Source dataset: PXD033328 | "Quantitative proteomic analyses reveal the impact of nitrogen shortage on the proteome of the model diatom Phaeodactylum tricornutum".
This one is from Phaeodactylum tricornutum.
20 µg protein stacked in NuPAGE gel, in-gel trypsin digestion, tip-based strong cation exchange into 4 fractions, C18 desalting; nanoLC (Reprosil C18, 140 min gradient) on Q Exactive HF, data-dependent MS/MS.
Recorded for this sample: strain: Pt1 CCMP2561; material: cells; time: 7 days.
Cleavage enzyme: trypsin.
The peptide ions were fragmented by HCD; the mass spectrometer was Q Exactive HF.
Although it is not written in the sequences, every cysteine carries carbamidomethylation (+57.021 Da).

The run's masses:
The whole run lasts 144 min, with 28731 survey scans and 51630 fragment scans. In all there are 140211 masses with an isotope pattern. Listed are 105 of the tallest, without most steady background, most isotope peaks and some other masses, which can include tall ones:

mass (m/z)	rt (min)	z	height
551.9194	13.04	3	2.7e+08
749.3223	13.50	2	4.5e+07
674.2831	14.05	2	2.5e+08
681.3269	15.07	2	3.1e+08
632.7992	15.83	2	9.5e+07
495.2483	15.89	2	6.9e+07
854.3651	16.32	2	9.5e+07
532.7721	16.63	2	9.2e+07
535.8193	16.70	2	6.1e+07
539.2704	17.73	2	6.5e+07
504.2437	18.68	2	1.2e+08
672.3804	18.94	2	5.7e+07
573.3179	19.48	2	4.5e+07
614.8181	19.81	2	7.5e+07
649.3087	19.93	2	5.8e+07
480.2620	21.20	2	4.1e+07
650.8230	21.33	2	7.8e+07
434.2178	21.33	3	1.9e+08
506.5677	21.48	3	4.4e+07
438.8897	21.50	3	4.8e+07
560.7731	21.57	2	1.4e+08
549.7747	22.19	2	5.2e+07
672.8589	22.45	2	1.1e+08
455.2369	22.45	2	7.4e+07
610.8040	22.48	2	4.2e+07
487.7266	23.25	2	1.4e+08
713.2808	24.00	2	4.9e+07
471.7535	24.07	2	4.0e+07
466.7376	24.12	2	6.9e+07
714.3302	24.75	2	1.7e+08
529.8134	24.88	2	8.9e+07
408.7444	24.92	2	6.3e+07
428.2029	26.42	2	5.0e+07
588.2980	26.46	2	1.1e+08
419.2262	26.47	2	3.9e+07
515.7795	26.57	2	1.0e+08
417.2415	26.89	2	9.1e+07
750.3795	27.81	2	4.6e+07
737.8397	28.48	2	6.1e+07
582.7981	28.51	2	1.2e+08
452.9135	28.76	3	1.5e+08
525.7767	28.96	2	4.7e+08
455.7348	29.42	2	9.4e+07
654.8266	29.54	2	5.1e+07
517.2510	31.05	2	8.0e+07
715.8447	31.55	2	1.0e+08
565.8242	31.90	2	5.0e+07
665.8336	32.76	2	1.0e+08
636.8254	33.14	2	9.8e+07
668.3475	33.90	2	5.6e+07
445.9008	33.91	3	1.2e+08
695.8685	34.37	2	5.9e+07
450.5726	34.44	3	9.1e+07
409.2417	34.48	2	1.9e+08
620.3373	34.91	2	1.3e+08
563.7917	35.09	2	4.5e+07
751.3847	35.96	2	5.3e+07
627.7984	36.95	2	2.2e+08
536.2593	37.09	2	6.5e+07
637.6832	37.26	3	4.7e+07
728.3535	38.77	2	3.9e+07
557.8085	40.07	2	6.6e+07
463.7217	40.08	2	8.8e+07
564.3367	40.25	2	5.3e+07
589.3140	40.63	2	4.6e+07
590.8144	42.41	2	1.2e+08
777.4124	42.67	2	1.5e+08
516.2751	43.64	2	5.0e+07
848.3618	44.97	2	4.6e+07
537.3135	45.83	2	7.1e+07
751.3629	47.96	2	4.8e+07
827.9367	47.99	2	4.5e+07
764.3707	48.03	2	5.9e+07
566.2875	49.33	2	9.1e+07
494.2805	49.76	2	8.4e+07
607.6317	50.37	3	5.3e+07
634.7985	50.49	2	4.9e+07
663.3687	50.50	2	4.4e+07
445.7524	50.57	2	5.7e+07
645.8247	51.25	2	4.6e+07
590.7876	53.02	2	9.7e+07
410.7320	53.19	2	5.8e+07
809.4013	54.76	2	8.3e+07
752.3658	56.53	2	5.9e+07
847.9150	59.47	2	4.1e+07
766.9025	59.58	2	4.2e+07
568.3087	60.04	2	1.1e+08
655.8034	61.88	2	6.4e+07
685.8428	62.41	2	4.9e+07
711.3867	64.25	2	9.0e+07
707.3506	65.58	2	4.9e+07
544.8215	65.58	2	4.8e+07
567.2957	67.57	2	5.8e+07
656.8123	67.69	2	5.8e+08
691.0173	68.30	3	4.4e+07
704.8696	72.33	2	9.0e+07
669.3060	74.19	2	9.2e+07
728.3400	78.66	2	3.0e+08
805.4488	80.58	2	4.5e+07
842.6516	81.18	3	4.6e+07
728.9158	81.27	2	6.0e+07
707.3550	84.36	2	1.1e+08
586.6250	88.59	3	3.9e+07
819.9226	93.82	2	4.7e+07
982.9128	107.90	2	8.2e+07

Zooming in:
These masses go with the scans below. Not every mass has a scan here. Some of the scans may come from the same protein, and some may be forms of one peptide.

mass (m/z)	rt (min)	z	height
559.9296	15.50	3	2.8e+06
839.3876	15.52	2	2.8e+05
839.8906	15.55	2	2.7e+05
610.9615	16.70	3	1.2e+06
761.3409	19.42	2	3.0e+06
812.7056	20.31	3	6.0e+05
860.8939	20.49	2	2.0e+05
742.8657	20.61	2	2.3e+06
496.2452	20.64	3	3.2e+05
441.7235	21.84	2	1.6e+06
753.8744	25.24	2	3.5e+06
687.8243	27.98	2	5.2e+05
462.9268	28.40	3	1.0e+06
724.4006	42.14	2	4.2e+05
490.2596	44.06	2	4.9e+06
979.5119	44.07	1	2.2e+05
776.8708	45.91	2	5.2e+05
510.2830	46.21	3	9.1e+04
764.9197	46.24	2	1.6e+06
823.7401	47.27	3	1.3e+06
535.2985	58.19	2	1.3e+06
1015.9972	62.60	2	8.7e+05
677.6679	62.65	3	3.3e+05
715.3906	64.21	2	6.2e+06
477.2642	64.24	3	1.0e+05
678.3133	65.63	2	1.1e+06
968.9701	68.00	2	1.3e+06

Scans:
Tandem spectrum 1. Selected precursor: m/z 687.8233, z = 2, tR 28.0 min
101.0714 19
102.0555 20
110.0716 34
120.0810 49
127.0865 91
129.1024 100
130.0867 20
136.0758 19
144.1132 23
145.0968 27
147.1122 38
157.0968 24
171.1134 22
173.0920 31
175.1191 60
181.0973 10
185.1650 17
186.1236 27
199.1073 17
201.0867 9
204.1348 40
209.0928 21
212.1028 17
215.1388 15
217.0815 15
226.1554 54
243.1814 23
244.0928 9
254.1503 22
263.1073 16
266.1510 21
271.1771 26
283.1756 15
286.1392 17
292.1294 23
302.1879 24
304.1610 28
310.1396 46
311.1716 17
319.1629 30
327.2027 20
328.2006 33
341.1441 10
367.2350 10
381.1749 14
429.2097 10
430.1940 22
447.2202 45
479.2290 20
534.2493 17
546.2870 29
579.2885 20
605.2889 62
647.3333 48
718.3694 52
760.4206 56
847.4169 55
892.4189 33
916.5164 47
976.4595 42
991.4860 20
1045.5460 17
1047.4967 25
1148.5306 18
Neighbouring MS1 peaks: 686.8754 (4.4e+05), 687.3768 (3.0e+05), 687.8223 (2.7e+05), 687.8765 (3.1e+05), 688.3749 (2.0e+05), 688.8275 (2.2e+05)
Putative IDs:
- EPTAEEIATEER (99%)
From: Peptidase M24 domain-containing protein (PTTT1_LOCUS14708, A0A8J9S3K0)
Assigned peaks: 605.29 [y5], 175.12 [y1], 847.42 [y7], 718.37 [y6], 310.14 [b3-H2O], 976.46 [y8], 304.16 [y2], 1047.50 [y9], 209.09 [b2-H2O], 102.06 [a1], 1148.53 [y10], 199.11 [a2], 534.25 [y4], 381.17 [b4-H2O]

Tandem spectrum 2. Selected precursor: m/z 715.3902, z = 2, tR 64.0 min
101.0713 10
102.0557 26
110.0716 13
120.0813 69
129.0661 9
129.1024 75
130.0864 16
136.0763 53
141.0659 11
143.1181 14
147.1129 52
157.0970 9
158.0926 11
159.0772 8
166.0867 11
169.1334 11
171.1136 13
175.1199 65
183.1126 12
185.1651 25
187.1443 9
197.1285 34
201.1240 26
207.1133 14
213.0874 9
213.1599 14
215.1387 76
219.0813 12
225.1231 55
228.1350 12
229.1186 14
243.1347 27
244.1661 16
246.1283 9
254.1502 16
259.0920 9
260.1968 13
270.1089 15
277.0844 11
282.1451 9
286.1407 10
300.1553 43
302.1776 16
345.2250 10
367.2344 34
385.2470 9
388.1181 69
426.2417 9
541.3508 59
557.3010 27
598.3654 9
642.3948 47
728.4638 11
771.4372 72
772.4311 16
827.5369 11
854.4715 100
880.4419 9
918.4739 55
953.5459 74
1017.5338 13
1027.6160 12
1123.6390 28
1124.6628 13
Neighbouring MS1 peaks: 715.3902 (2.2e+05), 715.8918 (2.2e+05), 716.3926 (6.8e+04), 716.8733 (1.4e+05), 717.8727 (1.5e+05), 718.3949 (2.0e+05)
Putative IDs:
- ELGLVM[Oxidation]ETPVGIR (99%)
From: Thioredoxin domain-containing protein (PHATRDRAFT_56578, B7G753)
Assigned peaks: 854.47 [y8-CH4SO], 215.14 [a2], 953.55 [y9-CH4SO], 771.44 [y7], 175.12 [y1], 541.35 [y5], 918.47 [y8], 225.12 [b2-H2O], 642.39 [y6], 300.16 [b3], 367.23 [internal PVGI], 243.13 [b2], 557.30 [y10-NH3(2+)], 102.06 [a1], 254.15 [internal PVG], 1017.53 [y9], 158.09 [y1-NH3], 345.23 [y3], 282.15 [b3-H2O]

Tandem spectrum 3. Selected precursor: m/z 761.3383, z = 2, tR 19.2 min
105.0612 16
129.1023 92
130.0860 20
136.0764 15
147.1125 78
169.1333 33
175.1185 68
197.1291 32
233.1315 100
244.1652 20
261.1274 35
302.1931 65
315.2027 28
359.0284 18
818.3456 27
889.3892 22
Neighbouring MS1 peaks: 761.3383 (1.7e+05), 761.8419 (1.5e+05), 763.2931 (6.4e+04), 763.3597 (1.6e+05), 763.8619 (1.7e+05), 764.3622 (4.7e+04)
Putative IDs:
- M[Oxidation]LTGDVASEGDDAPK (90%)
From: HMG box domain-containing protein (PTTT1_LOCUS46996, A0A8J9X7N9)
Assigned peaks: 233.13 [a2], 129.10 [y1-H2O], 147.11 [y1], 261.13 [b2], 197.13 [b2-CH4SO], 315.20 [y3], 818.35 [y8], 889.39 [y9], 130.09 [y1-NH3], 244.17 [y2]

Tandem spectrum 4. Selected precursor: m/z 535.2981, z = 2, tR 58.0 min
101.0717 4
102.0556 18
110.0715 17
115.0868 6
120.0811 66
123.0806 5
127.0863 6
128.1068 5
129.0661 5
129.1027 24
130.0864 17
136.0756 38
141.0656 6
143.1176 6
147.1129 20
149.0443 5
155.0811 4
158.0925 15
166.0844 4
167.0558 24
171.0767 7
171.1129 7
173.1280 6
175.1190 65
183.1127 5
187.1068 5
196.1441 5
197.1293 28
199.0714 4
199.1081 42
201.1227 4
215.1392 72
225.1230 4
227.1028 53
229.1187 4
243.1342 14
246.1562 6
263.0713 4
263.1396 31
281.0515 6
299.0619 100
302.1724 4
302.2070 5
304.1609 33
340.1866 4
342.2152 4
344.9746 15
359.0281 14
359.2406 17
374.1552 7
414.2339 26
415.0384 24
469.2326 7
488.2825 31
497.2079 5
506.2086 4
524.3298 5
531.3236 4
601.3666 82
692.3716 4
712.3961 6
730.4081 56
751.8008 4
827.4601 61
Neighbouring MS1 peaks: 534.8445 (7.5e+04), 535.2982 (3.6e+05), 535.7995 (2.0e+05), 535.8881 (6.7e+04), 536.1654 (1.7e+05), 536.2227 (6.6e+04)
Putative IDs:
- ELPEIELAR (99%)
From: HMG box domain-containing protein (PTTT1_LOCUS46996, A0A8J9X7N9)
Assigned peaks: 601.37 [y5], 215.14 [a2], 175.12 [y1], 827.46 [y7], 730.41 [y6], 227.10 [internal PE], 199.11 [internal PE-CO], 488.28 [y4], 414.23 [y7(2+)], 102.06 [a1], 359.24 [y3], 158.09 [y1-NH3], 243.13 [b2], 469.23 [b4], 246.16 [y2], 712.40 [y6-H2O], 340.19 [b3], 225.12 [b2-H2O], 342.22 [y3-NH3]

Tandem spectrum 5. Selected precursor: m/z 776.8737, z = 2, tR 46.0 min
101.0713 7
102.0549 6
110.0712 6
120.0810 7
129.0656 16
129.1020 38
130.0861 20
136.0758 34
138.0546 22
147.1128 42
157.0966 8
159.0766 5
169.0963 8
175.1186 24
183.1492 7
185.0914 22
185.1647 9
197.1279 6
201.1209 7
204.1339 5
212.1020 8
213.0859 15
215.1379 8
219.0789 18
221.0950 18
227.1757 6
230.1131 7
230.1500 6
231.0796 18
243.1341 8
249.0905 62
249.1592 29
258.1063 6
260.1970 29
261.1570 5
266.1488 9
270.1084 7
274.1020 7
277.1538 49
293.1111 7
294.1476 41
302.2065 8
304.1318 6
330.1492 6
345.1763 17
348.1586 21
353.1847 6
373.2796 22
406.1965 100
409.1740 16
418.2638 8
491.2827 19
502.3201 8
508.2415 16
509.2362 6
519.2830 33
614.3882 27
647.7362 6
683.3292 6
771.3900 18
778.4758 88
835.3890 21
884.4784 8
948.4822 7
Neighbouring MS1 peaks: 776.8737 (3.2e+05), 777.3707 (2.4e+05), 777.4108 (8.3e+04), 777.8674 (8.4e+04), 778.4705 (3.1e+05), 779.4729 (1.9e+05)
Putative IDs:
- M[Oxidation]TVEQLAQQVDM[Oxidation]K (99%)
From: Phosphoglycerate kinase (PGK, B7G938)
Assigned peaks: 249.09 [b2], 147.11 [y1], 294.15 [y2], 129.10 [y1-H2O], 185.09 [b2-CH4SO], 835.39 [y7], 348.16 [b3], 130.09 [y1-NH3], 221.10 [a2], 231.08 [b2-H2O], 345.18 [y3-CH4SO], 508.24 [y4], 409.17 [y3], 884.48 [y8-CH4SO], 948.48 [y8], 101.07 [immonium Q], 230.15 [y2-CH4SO], 102.05 [immonium E], 330.15 [b3-H2O]

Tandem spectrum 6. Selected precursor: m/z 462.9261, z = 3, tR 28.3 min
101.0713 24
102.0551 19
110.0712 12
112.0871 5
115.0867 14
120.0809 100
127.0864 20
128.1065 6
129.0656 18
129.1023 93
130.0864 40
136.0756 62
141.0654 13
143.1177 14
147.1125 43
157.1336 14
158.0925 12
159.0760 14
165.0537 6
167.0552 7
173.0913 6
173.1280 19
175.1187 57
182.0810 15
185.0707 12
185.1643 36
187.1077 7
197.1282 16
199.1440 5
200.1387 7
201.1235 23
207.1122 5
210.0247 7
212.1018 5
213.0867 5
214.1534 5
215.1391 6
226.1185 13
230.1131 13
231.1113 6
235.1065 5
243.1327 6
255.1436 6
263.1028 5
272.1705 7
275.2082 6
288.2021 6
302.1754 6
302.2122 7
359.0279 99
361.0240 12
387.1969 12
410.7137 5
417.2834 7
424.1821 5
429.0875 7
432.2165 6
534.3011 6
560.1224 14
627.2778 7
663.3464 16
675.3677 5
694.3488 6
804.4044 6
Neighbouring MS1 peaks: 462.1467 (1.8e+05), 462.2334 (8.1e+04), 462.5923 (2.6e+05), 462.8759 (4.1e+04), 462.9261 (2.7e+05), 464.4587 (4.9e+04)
Putative IDs:
- VLQQLEEEAAKK with an M+1 precursor (70%)
From: Peptidase M24 domain-containing protein (PTTT1_LOCUS14708, A0A8J9S3K0), if the peptide is right
Assigned peaks: 129.10 [y1-H2O], 147.11 [y1], 130.09 [y1-NH3], 185.16 [a2], 101.07 [immonium Q], 102.06 [immonium E], 417.28 [y4], 804.40 [y7], 275.21 [y2], 675.37 [y6]

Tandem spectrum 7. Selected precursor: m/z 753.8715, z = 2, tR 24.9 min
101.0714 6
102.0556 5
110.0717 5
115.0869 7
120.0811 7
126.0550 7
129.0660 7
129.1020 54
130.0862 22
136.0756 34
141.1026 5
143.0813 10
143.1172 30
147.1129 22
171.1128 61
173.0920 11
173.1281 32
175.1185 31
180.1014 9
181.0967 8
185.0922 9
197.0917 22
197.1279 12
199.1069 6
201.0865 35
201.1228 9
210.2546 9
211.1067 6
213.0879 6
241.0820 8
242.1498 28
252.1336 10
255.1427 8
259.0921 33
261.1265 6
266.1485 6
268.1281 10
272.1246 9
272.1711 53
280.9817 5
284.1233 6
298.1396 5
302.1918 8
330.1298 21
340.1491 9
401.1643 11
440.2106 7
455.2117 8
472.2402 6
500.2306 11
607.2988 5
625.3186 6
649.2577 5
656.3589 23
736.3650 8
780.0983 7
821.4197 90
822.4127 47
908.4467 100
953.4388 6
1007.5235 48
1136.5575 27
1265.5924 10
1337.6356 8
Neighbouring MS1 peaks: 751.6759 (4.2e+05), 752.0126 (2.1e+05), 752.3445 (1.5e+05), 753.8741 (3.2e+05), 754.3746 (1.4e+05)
Putative IDs:
- VAAEEVSPSYTTPR (99%)
From: Uncharacterized protein (PHATRDRAFT_42911, B7FQ00)
Assigned peaks: 908.45 [y8], 821.42 [y7], 171.11 [b2], 272.17 [y2], 1007.52 [y9], 201.09 [internal AE], 136.08 [immonium Y], 259.09 [internal EE], 175.12 [y1], 143.12 [a2], 242.15 [b3], 1136.56 [y10], 330.13 [internal AEE], 401.16 [internal AAEE], 173.09 [internal AE-CO], 500.23 [b5], 1265.59 [y11], 143.08 [internal AA], 185.09 [internal SP], 272.12 [internal AAE], 255.14 [y2-NH3], 181.10 [internal TP-H2O], 241.08 [internal EE-H2O], 115.09 [internal AA-CO], 199.11 [internal TP], 472.24 [a5], 102.06 [immonium E]

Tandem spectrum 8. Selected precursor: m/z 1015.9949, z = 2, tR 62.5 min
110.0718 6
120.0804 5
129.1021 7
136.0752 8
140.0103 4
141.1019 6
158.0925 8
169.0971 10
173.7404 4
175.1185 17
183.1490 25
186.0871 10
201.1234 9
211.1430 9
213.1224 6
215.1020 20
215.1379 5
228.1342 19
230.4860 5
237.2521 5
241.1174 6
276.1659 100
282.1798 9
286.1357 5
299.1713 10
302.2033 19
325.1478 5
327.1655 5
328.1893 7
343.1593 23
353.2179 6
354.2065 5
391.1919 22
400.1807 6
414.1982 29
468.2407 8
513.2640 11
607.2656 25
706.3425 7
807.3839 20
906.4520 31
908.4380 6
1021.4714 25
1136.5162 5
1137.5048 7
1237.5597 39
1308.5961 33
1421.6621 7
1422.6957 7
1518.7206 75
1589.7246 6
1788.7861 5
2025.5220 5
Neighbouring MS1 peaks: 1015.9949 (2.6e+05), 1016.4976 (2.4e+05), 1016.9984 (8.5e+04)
Putative IDs:
- VDLNAPLATDDVTVTDDTR (99%)
From: Phosphoglycerate kinase (PGK, B7G938)
Assigned peaks: 276.17 [y2], 1518.72 [y14], 1237.56 [y11], 1308.60 [y12], 906.45 [y8], 414.20 [internal DLNA], 607.27 [y5], 183.15 [internal PL-CO], 1021.47 [y9], 343.16 [internal DLN], 391.19 [y3], 807.38 [y7], 215.10 [b2], 228.13 [internal LN], 175.12 [y1], 513.26 [b5], 169.10 [internal AP], 186.09 [internal NA], 299.17 [internal LNA], 201.12 [internal VT], 282.18 [internal APL], 211.14 [internal PL], 158.09 [y1-NH3], 706.34 [y6], 328.19 [b3], 1421.66 [y13], 141.10 [internal AP-CO], 353.22 [internal APLA], 1136.52 [y10]

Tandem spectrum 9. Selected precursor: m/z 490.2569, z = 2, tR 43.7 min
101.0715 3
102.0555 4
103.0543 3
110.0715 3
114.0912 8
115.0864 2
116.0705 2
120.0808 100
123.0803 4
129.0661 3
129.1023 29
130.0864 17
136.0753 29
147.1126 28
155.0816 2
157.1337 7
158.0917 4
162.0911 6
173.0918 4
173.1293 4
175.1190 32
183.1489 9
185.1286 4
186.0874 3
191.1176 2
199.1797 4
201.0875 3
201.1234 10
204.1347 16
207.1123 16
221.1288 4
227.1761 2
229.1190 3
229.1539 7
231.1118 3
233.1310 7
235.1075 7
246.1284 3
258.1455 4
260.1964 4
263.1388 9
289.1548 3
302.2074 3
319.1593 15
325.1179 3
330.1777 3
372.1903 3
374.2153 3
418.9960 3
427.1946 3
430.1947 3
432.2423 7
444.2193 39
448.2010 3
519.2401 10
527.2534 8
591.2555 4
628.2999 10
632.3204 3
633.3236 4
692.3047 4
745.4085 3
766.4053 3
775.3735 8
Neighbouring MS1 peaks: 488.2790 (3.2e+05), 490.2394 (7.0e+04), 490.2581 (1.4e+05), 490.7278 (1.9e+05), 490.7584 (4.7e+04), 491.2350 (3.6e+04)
Putative IDs:
- FSLIAEDGK (99%)
From: Thioredoxin domain-containing protein (PHATRDRAFT_56578, B7G753)
Assigned peaks: 120.08 [immonium F], 129.10 [y1-H2O], 147.11 [y1], 130.09 [y1-NH3], 204.13 [y2], 207.11 [a2], 319.16 [y3], 519.24 [y5], 235.11 [b2], 102.06 [immonium E], 330.18 [b3-H2O], 448.20 [y4], 632.32 [y6], 430.19 [y4-H2O], 745.41 [y7]

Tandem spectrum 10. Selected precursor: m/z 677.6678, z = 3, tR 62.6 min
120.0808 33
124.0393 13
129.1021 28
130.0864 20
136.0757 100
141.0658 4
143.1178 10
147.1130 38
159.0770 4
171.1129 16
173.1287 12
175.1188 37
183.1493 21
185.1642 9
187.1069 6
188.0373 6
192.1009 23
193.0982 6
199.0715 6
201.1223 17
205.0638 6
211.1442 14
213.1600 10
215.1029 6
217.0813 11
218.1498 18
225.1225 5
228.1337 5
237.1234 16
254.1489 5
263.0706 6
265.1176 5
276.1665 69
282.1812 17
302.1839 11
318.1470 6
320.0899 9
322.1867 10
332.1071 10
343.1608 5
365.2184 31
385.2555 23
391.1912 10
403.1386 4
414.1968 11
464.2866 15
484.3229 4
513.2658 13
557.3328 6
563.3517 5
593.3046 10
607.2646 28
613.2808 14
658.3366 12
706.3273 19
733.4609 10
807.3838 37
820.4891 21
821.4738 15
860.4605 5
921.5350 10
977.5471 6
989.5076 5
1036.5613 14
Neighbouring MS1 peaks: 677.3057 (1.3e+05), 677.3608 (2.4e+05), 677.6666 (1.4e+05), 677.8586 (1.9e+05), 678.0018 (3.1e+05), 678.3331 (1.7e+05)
Same neutral mass as scan 8, at another charge and at about the same time. Recurring here: that scan's b2, b5, y1, y2, y3, y5 and y7.
Putative IDs:
- VDLNAPLATDDVTVTDDTR (90%)
From: Phosphoglycerate kinase (PGK, B7G938)
Assigned peaks: 276.17 [y2], 807.38 [y7], 175.12 [y1], 607.26 [y5], 282.18 [internal APL], 613.28 [internal PLATDD], 513.27 [b5], 414.20 [internal DLNA], 332.11 [internal TDD], 391.19 [y3], 187.11 [a2], 215.10 [b2], 343.16 [internal DLN]

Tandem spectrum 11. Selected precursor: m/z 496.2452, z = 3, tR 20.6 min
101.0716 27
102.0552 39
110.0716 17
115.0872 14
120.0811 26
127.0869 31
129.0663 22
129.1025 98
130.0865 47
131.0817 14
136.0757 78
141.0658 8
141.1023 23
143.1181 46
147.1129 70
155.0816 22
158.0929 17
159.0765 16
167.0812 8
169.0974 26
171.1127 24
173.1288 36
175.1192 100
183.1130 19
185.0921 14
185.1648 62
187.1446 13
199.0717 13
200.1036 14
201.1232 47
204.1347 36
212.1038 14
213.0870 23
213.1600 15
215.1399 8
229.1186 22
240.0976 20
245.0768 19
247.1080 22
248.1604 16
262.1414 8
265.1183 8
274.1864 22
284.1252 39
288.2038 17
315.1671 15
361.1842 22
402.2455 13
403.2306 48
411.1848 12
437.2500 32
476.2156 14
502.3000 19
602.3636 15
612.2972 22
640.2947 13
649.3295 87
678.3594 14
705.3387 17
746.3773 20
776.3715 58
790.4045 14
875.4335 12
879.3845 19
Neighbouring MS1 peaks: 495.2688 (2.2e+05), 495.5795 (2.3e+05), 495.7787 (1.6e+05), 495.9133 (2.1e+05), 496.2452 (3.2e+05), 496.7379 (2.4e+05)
Putative IDs:
- APPSETGVDEVAQGK with an M+2 precursor (99%)
From: Uncharacterized protein (PHATRDRAFT_42911, B7FQ00)
Assigned peaks: 129.10 [y1-H2O], 147.11 [y1], 403.23 [y4], 130.09 [y1-NH3], 102.06 [immonium E], 204.13 [y2], 101.07 [immonium Q], 169.10 [b2], 141.10 [a2], 612.30 [a7], 502.30 [y5], 315.17 [y3-NH3], 640.29 [b7]

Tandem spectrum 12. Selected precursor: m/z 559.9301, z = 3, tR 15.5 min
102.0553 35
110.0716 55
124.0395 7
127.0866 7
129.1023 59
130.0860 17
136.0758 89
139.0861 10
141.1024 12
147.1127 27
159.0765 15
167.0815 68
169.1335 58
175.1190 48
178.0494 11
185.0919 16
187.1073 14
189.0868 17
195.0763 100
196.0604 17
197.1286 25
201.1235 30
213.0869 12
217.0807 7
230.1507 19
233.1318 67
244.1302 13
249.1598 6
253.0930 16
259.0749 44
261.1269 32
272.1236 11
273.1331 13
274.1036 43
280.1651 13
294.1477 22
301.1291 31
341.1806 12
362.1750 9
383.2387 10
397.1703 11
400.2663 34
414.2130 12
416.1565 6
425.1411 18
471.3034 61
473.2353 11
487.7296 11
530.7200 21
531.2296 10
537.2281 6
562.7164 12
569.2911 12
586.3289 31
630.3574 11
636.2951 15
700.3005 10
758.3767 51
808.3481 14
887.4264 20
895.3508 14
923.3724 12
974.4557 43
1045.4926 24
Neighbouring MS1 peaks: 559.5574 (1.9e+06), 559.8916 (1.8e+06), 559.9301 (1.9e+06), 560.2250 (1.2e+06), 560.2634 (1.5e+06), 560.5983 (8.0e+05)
Compared with scan 3, the neutral mass is about 156.11 Da heavier. Shared peaks include scan 3's b2. Shifted by that mass: scan 3's y2 to 400.27 (y3 here), y3 to 471.30 (y4 here), y8 to 974.46 (y9 here), y9 to 1045.49 (y10 here).
Putative IDs:
- M[Oxidation]LTGDVASEGDDAPKR (99%)
From: HMG box domain-containing protein (PTTT1_LOCUS46996, A0A8J9X7N9)
Assigned peaks: 233.13 [a2], 471.30 [y4], 758.38 [y7], 175.12 [y1], 974.46 [y9], 274.10 [internal TGD], 102.06 [immonium E], 400.27 [y3], 261.13 [b2], 586.33 [y5], 197.13 [b2-CH4SO], 1045.49 [y10], 887.43 [y8], 569.29 [b6-CH4SO], 272.12 [internal GDV], 487.73 [y9(2+)], 383.24 [y3-NH3], 362.18 [b3]

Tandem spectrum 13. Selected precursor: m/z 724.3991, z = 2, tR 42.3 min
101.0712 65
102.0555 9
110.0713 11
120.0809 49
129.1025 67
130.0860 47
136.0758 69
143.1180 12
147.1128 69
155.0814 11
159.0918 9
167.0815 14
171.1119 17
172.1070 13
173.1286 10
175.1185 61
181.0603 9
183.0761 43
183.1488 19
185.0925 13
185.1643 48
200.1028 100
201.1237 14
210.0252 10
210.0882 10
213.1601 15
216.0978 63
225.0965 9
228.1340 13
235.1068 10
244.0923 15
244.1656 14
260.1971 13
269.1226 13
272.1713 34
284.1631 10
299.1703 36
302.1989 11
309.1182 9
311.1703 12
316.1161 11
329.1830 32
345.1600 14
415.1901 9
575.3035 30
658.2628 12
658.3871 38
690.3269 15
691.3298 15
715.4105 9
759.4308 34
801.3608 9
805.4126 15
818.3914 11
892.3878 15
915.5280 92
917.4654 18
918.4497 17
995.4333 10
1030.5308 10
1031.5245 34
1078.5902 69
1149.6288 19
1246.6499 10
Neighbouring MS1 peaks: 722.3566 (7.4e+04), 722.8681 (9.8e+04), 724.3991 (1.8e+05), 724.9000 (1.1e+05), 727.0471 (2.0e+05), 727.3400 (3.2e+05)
Putative IDs:
- VAQAYGVTPISSVR (99%)
From: Peptidase M24 domain-containing protein (PTTT1_LOCUS14708, A0A8J9S3K0)
Assigned peaks: 915.53 [y9], 136.08 [immonium Y], 1078.59 [y10], 101.07 [immonium Q], 175.12 [y1], 658.39 [y6], 299.17 [b3], 759.43 [y7], 1149.63 [y11], 171.11 [b2], 143.12 [a2]
Probably mixed in: AQSQIVQDAEDIK, charge 2, m/z 722.87; its peaks: 147.11 [y1], 200.10 [b2], 260.20 [y2], 415.19 [b4], 575.30 [y5], 690.33 [y6], 818.39 [y7]

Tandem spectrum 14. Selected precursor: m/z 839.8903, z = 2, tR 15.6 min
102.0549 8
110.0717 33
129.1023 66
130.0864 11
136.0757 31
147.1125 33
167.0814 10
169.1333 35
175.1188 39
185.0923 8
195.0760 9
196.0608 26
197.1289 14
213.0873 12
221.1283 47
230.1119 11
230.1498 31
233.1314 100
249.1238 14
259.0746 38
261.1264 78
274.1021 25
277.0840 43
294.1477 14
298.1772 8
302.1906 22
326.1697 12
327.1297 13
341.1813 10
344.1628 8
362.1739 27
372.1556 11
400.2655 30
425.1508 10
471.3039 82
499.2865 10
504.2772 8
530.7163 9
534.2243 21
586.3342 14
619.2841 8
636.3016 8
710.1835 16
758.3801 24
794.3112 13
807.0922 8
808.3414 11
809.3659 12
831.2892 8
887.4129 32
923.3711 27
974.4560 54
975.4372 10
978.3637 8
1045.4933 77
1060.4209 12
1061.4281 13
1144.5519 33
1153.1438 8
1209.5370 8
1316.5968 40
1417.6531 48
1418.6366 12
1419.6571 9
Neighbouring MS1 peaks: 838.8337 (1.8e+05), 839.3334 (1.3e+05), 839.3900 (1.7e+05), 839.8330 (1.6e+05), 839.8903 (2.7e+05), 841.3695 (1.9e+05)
Putative IDs:
- M[Oxidation]LTGDVASEGDDAPKR with an M+1 precursor (99%)
From: HMG box domain-containing protein (PTTT1_LOCUS46996, A0A8J9X7N9)
Assigned peaks: 233.13 [a2], 471.30 [y4], 261.13 [b2], 1045.49 [y10], 974.46 [y9], 1417.65 [y14], 1316.60 [y13], 175.12 [y1], 1144.55 [y11], 887.41 [y8], 400.27 [y3], 362.17 [b3], 274.10 [internal TGD], 758.38 [y7], 534.22 [b5], 586.33 [y5], 197.13 [b2-CH4SO], 344.16 [b3-H2O], 298.18 [b3-CH4SO], 102.05 [immonium E]

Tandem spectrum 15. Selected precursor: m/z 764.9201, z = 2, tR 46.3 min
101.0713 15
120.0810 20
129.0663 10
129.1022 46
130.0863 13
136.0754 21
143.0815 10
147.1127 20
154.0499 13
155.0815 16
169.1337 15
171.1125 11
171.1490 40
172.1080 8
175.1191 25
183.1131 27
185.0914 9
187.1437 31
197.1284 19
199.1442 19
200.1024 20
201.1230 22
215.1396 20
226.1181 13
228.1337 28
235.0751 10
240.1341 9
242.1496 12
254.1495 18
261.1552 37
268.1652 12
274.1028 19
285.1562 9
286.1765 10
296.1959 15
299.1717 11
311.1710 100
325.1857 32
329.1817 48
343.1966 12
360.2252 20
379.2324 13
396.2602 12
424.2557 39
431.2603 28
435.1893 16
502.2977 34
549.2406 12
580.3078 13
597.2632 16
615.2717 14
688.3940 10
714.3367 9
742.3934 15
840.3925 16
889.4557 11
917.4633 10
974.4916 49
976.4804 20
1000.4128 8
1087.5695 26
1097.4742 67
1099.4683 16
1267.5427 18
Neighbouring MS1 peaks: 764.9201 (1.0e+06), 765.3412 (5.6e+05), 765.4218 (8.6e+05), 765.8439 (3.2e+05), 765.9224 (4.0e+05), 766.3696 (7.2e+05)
Putative IDs:
- GAVTIIGGGDSVAAVNK (99%)
From: Phosphoglycerate kinase (PGK, B7G938)
Assigned peaks: 311.17 [b4-H2O], 974.49 [y11], 329.18 [b4], 129.10 [y1-H2O], 424.26 [b5-H2O], 261.16 [y2], 502.30 [y5], 431.26 [y4], 228.13 [b3], 1087.57 [y12], 147.11 [y1], 360.23 [y3], 101.07 [a2], 130.09 [y1-NH3], 242.15 [internal VAA], 343.20 [y3-NH3], 917.46 [y10], 129.07 [b2], 688.39 [y7], 285.16 [internal AVN]

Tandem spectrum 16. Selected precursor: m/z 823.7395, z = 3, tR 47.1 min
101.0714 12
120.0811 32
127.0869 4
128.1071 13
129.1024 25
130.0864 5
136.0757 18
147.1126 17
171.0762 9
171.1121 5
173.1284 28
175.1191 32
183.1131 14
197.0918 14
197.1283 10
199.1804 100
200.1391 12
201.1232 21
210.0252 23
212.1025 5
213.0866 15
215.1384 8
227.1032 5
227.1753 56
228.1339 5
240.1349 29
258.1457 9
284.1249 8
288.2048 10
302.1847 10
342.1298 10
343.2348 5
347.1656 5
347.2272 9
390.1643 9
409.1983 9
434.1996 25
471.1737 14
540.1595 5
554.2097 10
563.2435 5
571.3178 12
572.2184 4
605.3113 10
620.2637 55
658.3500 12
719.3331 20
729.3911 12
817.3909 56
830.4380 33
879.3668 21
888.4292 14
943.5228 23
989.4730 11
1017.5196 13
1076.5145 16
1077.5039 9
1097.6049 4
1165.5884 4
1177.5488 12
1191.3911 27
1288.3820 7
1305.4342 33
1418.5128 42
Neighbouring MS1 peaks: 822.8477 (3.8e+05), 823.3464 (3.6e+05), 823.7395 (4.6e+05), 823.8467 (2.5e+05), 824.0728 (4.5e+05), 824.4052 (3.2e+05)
Putative IDs:
- VTGLEKPEYFQTSTAPDEETVK (99%)
From: Peptidase M24 domain-containing protein (PTTT1_LOCUS14708, A0A8J9S3K0)
Assigned peaks: 817.39 [y7], 120.08 [immonium F], 240.13 [b3-H2O], 173.13 [a2], 129.10 [y1-H2O], 201.12 [b2], 136.08 [immonium Y], 147.11 [y1], 1076.51 [y10], 183.11 [b2-H2O], 888.43 [y8], 471.17 [internal PDEE], 1017.52 [b9], 101.07 [immonium Q], 1177.55 [y11], 989.47 [y9], 605.31 [y5], 342.13 [internal PDE], 258.15 [b3], 347.23 [y3], 390.16 [internal PEY], 409.20 [y7(2+)], 284.12 [internal APD], 130.09 [y1-NH3], 572.22 [internal PDEET]

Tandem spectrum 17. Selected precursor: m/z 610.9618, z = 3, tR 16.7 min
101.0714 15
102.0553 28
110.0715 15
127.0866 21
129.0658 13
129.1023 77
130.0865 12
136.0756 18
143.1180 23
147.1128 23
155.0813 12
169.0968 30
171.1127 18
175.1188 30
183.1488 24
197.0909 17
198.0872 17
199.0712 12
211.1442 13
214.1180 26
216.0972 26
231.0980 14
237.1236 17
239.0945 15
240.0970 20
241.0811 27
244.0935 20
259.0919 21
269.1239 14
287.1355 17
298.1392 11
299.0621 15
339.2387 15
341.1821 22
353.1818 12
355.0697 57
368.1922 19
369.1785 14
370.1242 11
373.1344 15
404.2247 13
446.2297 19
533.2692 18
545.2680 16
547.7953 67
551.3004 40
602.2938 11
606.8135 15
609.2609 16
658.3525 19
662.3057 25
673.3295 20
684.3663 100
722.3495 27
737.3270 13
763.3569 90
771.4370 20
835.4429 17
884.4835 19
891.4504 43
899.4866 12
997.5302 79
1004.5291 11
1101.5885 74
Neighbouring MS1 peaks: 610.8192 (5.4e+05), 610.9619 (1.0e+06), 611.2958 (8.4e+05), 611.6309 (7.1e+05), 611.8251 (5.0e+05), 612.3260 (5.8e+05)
Putative IDs:
- VNEEEEPLKTEEQTR (99%)
From: Uncharacterized protein (PHATRDRAFT_42911, B7FQ00)
Assigned peaks: 763.36 [y6], 1101.59 [y9], 891.45 [y7], 551.30 [y9(2+)], 175.12 [y1], 102.06 [immonium E], 214.12 [b2], 662.31 [y5], 446.23 [y7(2+)], 533.27 [y4], 197.09 [b2-NH3], 606.81 [y10-H2O(2+)], 339.24 [internal PLK], 373.13 [internal NEE], 101.07 [immonium Q], 404.22 [y3], 1004.53 [y8]

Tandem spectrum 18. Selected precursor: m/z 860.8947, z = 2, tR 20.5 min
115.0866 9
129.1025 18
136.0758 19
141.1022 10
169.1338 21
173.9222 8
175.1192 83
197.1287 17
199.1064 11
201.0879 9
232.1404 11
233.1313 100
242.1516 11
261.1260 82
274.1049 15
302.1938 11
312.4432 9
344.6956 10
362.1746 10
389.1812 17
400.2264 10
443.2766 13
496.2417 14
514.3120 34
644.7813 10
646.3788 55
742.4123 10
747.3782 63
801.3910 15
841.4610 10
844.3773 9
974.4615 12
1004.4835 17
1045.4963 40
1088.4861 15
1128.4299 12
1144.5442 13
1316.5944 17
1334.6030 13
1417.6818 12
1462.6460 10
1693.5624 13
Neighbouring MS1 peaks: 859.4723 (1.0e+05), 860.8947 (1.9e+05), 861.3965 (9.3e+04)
Putative IDs:
- M[Oxidation]LTGDVASEGDDAPK[Carbamyl]R (40%)
From: HMG box domain-containing protein (PTTT1_LOCUS46996, A0A8J9X7N9), if the peptide is right
Assigned peaks: 233.13 [a2], 175.12 [y1], 261.13 [b2], 514.31 [y4], 197.13 [b2-CH4SO], 801.39 [y7], 274.10 [internal TGD], 1088.49 [y10], 443.28 [y3], 362.17 [b3]

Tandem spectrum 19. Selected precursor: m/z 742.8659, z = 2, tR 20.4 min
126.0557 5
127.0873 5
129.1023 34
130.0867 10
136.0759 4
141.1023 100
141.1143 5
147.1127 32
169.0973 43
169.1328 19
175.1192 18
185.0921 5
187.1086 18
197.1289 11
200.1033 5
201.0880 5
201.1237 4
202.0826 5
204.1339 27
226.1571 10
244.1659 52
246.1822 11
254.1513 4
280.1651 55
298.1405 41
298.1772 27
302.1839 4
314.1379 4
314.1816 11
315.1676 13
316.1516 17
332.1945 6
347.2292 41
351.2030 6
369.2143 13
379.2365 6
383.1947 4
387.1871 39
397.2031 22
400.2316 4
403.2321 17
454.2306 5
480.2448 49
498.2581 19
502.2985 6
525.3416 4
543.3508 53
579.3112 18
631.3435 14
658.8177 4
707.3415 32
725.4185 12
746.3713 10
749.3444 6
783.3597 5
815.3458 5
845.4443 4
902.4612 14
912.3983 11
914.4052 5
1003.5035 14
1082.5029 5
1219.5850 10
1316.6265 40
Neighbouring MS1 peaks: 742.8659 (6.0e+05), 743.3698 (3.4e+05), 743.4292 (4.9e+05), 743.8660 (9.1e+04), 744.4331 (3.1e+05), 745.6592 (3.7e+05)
Putative IDs:
- APPSETGVDEVAQGK (99%)
From: Uncharacterized protein (PHATRDRAFT_42911, B7FQ00)
Assigned peaks: 141.10 [a2], 169.10 [b2], 1316.63 [y13], 387.19 [internal ETGV], 129.10 [y1-H2O], 147.11 [y1], 707.34 [y14(2+)], 204.13 [y2], 187.11 [y2-NH3], 403.23 [y4], 1003.50 [y10], 631.34 [y6], 902.46 [y9], 315.17 [y3-NH3], 314.18 [y3-H2O], 130.09 [y1-NH3], 746.37 [y7], 1219.59 [y12], 502.30 [y5], 332.19 [y3], 1082.50 [b11], 658.82 [y13(2+)], 314.14 [internal PSE], 845.44 [y8]

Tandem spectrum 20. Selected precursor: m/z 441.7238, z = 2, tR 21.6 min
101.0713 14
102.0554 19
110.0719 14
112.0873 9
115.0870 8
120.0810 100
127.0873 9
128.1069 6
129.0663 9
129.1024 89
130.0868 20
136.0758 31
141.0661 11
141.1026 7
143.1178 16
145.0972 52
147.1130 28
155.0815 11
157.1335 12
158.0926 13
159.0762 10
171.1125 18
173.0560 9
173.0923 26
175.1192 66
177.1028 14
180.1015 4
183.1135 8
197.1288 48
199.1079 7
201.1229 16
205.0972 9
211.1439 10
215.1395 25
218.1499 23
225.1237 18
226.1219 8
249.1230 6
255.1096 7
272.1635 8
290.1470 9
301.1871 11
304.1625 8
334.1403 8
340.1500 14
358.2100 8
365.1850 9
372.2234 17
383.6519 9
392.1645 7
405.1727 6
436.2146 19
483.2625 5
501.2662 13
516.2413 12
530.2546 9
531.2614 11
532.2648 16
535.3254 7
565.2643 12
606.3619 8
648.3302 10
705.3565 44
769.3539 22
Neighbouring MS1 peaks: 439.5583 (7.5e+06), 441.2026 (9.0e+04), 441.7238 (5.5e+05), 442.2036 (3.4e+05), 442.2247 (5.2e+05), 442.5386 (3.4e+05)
Putative IDs:
- IGFEAM[Oxidation]AK (99%)
From: HMG box domain-containing protein (PTTT1_LOCUS46996, A0A8J9X7N9)
Assigned peaks: 120.08 [immonium F], 129.10 [y1-H2O], 705.36 [y7-CH4SO], 147.11 [y1], 218.15 [y2], 769.35 [y7], 130.09 [y1-NH3], 102.06 [immonium E], 171.11 [b2], 372.22 [y4-CH4SO], 143.12 [a2], 201.12 [y2-NH3], 501.27 [y5-CH4SO], 565.26 [y5], 301.19 [y3-CH4SO], 648.33 [y6-CH4SO], 365.19 [y3], 334.14 [internal GFE]

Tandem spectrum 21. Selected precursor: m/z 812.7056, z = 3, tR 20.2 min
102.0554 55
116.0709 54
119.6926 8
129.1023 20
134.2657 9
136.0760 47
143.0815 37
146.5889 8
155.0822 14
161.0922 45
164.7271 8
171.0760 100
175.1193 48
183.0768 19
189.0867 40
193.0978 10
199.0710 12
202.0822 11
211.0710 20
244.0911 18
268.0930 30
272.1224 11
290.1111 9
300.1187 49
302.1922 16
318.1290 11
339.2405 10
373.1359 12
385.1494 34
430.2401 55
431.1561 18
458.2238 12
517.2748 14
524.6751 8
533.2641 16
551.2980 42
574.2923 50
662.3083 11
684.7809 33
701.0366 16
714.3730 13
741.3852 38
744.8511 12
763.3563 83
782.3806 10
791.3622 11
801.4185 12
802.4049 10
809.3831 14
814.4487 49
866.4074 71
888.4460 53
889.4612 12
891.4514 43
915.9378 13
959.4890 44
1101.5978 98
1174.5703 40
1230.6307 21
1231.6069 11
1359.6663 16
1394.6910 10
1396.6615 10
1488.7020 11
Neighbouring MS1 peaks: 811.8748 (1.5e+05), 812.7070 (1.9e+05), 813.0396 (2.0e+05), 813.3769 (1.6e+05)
Against scan 17, this peptide measures about 605.23 Da heavier. The peaks in common include scan 17's y1, y4, y5, y6, y7, y9 and y9(2+).
Putative IDs:
- STESSNVNEEEEPLKTEEQTR (99%)
From: Uncharacterized protein (PHATRDRAFT_42911, B7FQ00)
Assigned peaks: 171.08 [b2-H2O], 1101.60 [y9], 763.36 [y6], 866.41 [y14(2+)], 102.06 [immonium E], 300.12 [b3-H2O], 175.12 [y1], 161.09 [a2], 891.45 [y7], 551.30 [y9(2+)], 189.09 [b2], 1230.63 [y10], 244.09 [internal NE], 533.26 [y4], 1359.67 [y11], 809.38 [y13(2+)], 915.94 [y15(2+)], 373.14 [internal NEE], 662.31 [y5], 202.08 [internal SN], 318.13 [b3], 1488.70 [y12], 339.24 [internal PLK]

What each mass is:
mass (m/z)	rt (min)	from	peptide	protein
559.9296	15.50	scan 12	M[Oxidation]LTGDVASEGDDAPKR	HMG box domain-containing protein (A0A8J9X7N9)
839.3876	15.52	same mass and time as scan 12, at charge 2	M[Oxidation]LTGDVASEGDDAPKR	HMG box domain-containing protein (A0A8J9X7N9)
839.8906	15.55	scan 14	M[Oxidation]LTGDVASEGDDAPKR with an M+1 precursor	HMG box domain-containing protein (A0A8J9X7N9)
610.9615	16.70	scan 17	VNEEEEPLKTEEQTR	Uncharacterized protein (B7FQ00)
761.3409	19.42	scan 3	M[Oxidation]LTGDVASEGDDAPK	HMG box domain-containing protein (A0A8J9X7N9)
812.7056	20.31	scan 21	STESSNVNEEEEPLKTEEQTR	Uncharacterized protein (B7FQ00)
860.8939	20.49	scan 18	M[Oxidation]LTGDVASEGDDAPK[Carbamyl]R (only a guess)	HMG box domain-containing protein (A0A8J9X7N9), if the peptide is right
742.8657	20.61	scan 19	APPSETGVDEVAQGK	Uncharacterized protein (B7FQ00)
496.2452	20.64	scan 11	APPSETGVDEVAQGK with an M+2 precursor	Uncharacterized protein (B7FQ00)
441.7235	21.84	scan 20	IGFEAM[Oxidation]AK	HMG box domain-containing protein (A0A8J9X7N9)
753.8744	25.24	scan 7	VAAEEVSPSYTTPR	Uncharacterized protein (B7FQ00)
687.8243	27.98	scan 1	EPTAEEIATEER	Peptidase M24 domain-containing protein (A0A8J9S3K0)
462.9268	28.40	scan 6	VLQQLEEEAAKK with an M+1 precursor (uncertain)	Peptidase M24 domain-containing protein (A0A8J9S3K0), if the peptide is right
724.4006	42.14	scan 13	VAQAYGVTPISSVR	Peptidase M24 domain-containing protein (A0A8J9S3K0)
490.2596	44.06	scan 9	FSLIAEDGK	Thioredoxin domain-containing protein (B7G753)
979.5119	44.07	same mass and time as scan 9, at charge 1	FSLIAEDGK	Thioredoxin domain-containing protein (B7G753)
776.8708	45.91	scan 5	M[Oxidation]TVEQLAQQVDM[Oxidation]K	PGK
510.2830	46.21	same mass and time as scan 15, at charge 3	GAVTIIGGGDSVAAVNK	PGK
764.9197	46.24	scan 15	GAVTIIGGGDSVAAVNK	PGK
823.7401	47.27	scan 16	VTGLEKPEYFQTSTAPDEETVK	Peptidase M24 domain-containing protein (A0A8J9S3K0)
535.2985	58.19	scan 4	ELPEIELAR	HMG box domain-containing protein (A0A8J9X7N9)
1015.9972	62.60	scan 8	VDLNAPLATDDVTVTDDTR	PGK
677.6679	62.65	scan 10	VDLNAPLATDDVTVTDDTR	PGK
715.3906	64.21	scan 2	ELGLVM[Oxidation]ETPVGIR	Thioredoxin domain-containing protein (B7G753)
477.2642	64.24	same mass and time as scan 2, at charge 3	ELGLVM[Oxidation]ETPVGIR	Thioredoxin domain-containing protein (B7G753)
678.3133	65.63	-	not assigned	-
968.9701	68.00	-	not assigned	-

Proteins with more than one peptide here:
- Scans 1, 13 and 16: 3 peptides of Peptidase M24 domain-containing protein (PTTT1_LOCUS14708, A0A8J9S3K0). These scans cover residues 80-93, 112-123 and 243-264 of its 291 residues. Scan 6 may belong here too.
- Scans 2 and 9: 2 peptides of Thioredoxin domain-containing protein (PHATRDRAFT_56578, B7G753). These scans cover residues 155-167 and 171-179 of its 202 residues.
- Scans 3, 4, 12, 14 and 20: 4 peptides of HMG box domain-containing protein (PTTT1_LOCUS46996, A0A8J9X7N9). These scans cover residues 72-95 and 103-111 of its 351 residues. Scan 18 may belong here too.
- Scans 5, 8, 10 and 15: 3 peptides of Phosphoglycerate kinase (PGK, B7G938). These scans cover residues 45-57, 65-83 and 397-413 of its 448 residues.
- Scans 7, 11, 17, 19 and 21: 4 peptides of Uncharacterized protein (PHATRDRAFT_42911, B7FQ00). These scans cover residues 36-56, 260-273 and 343-357 of its 393 residues.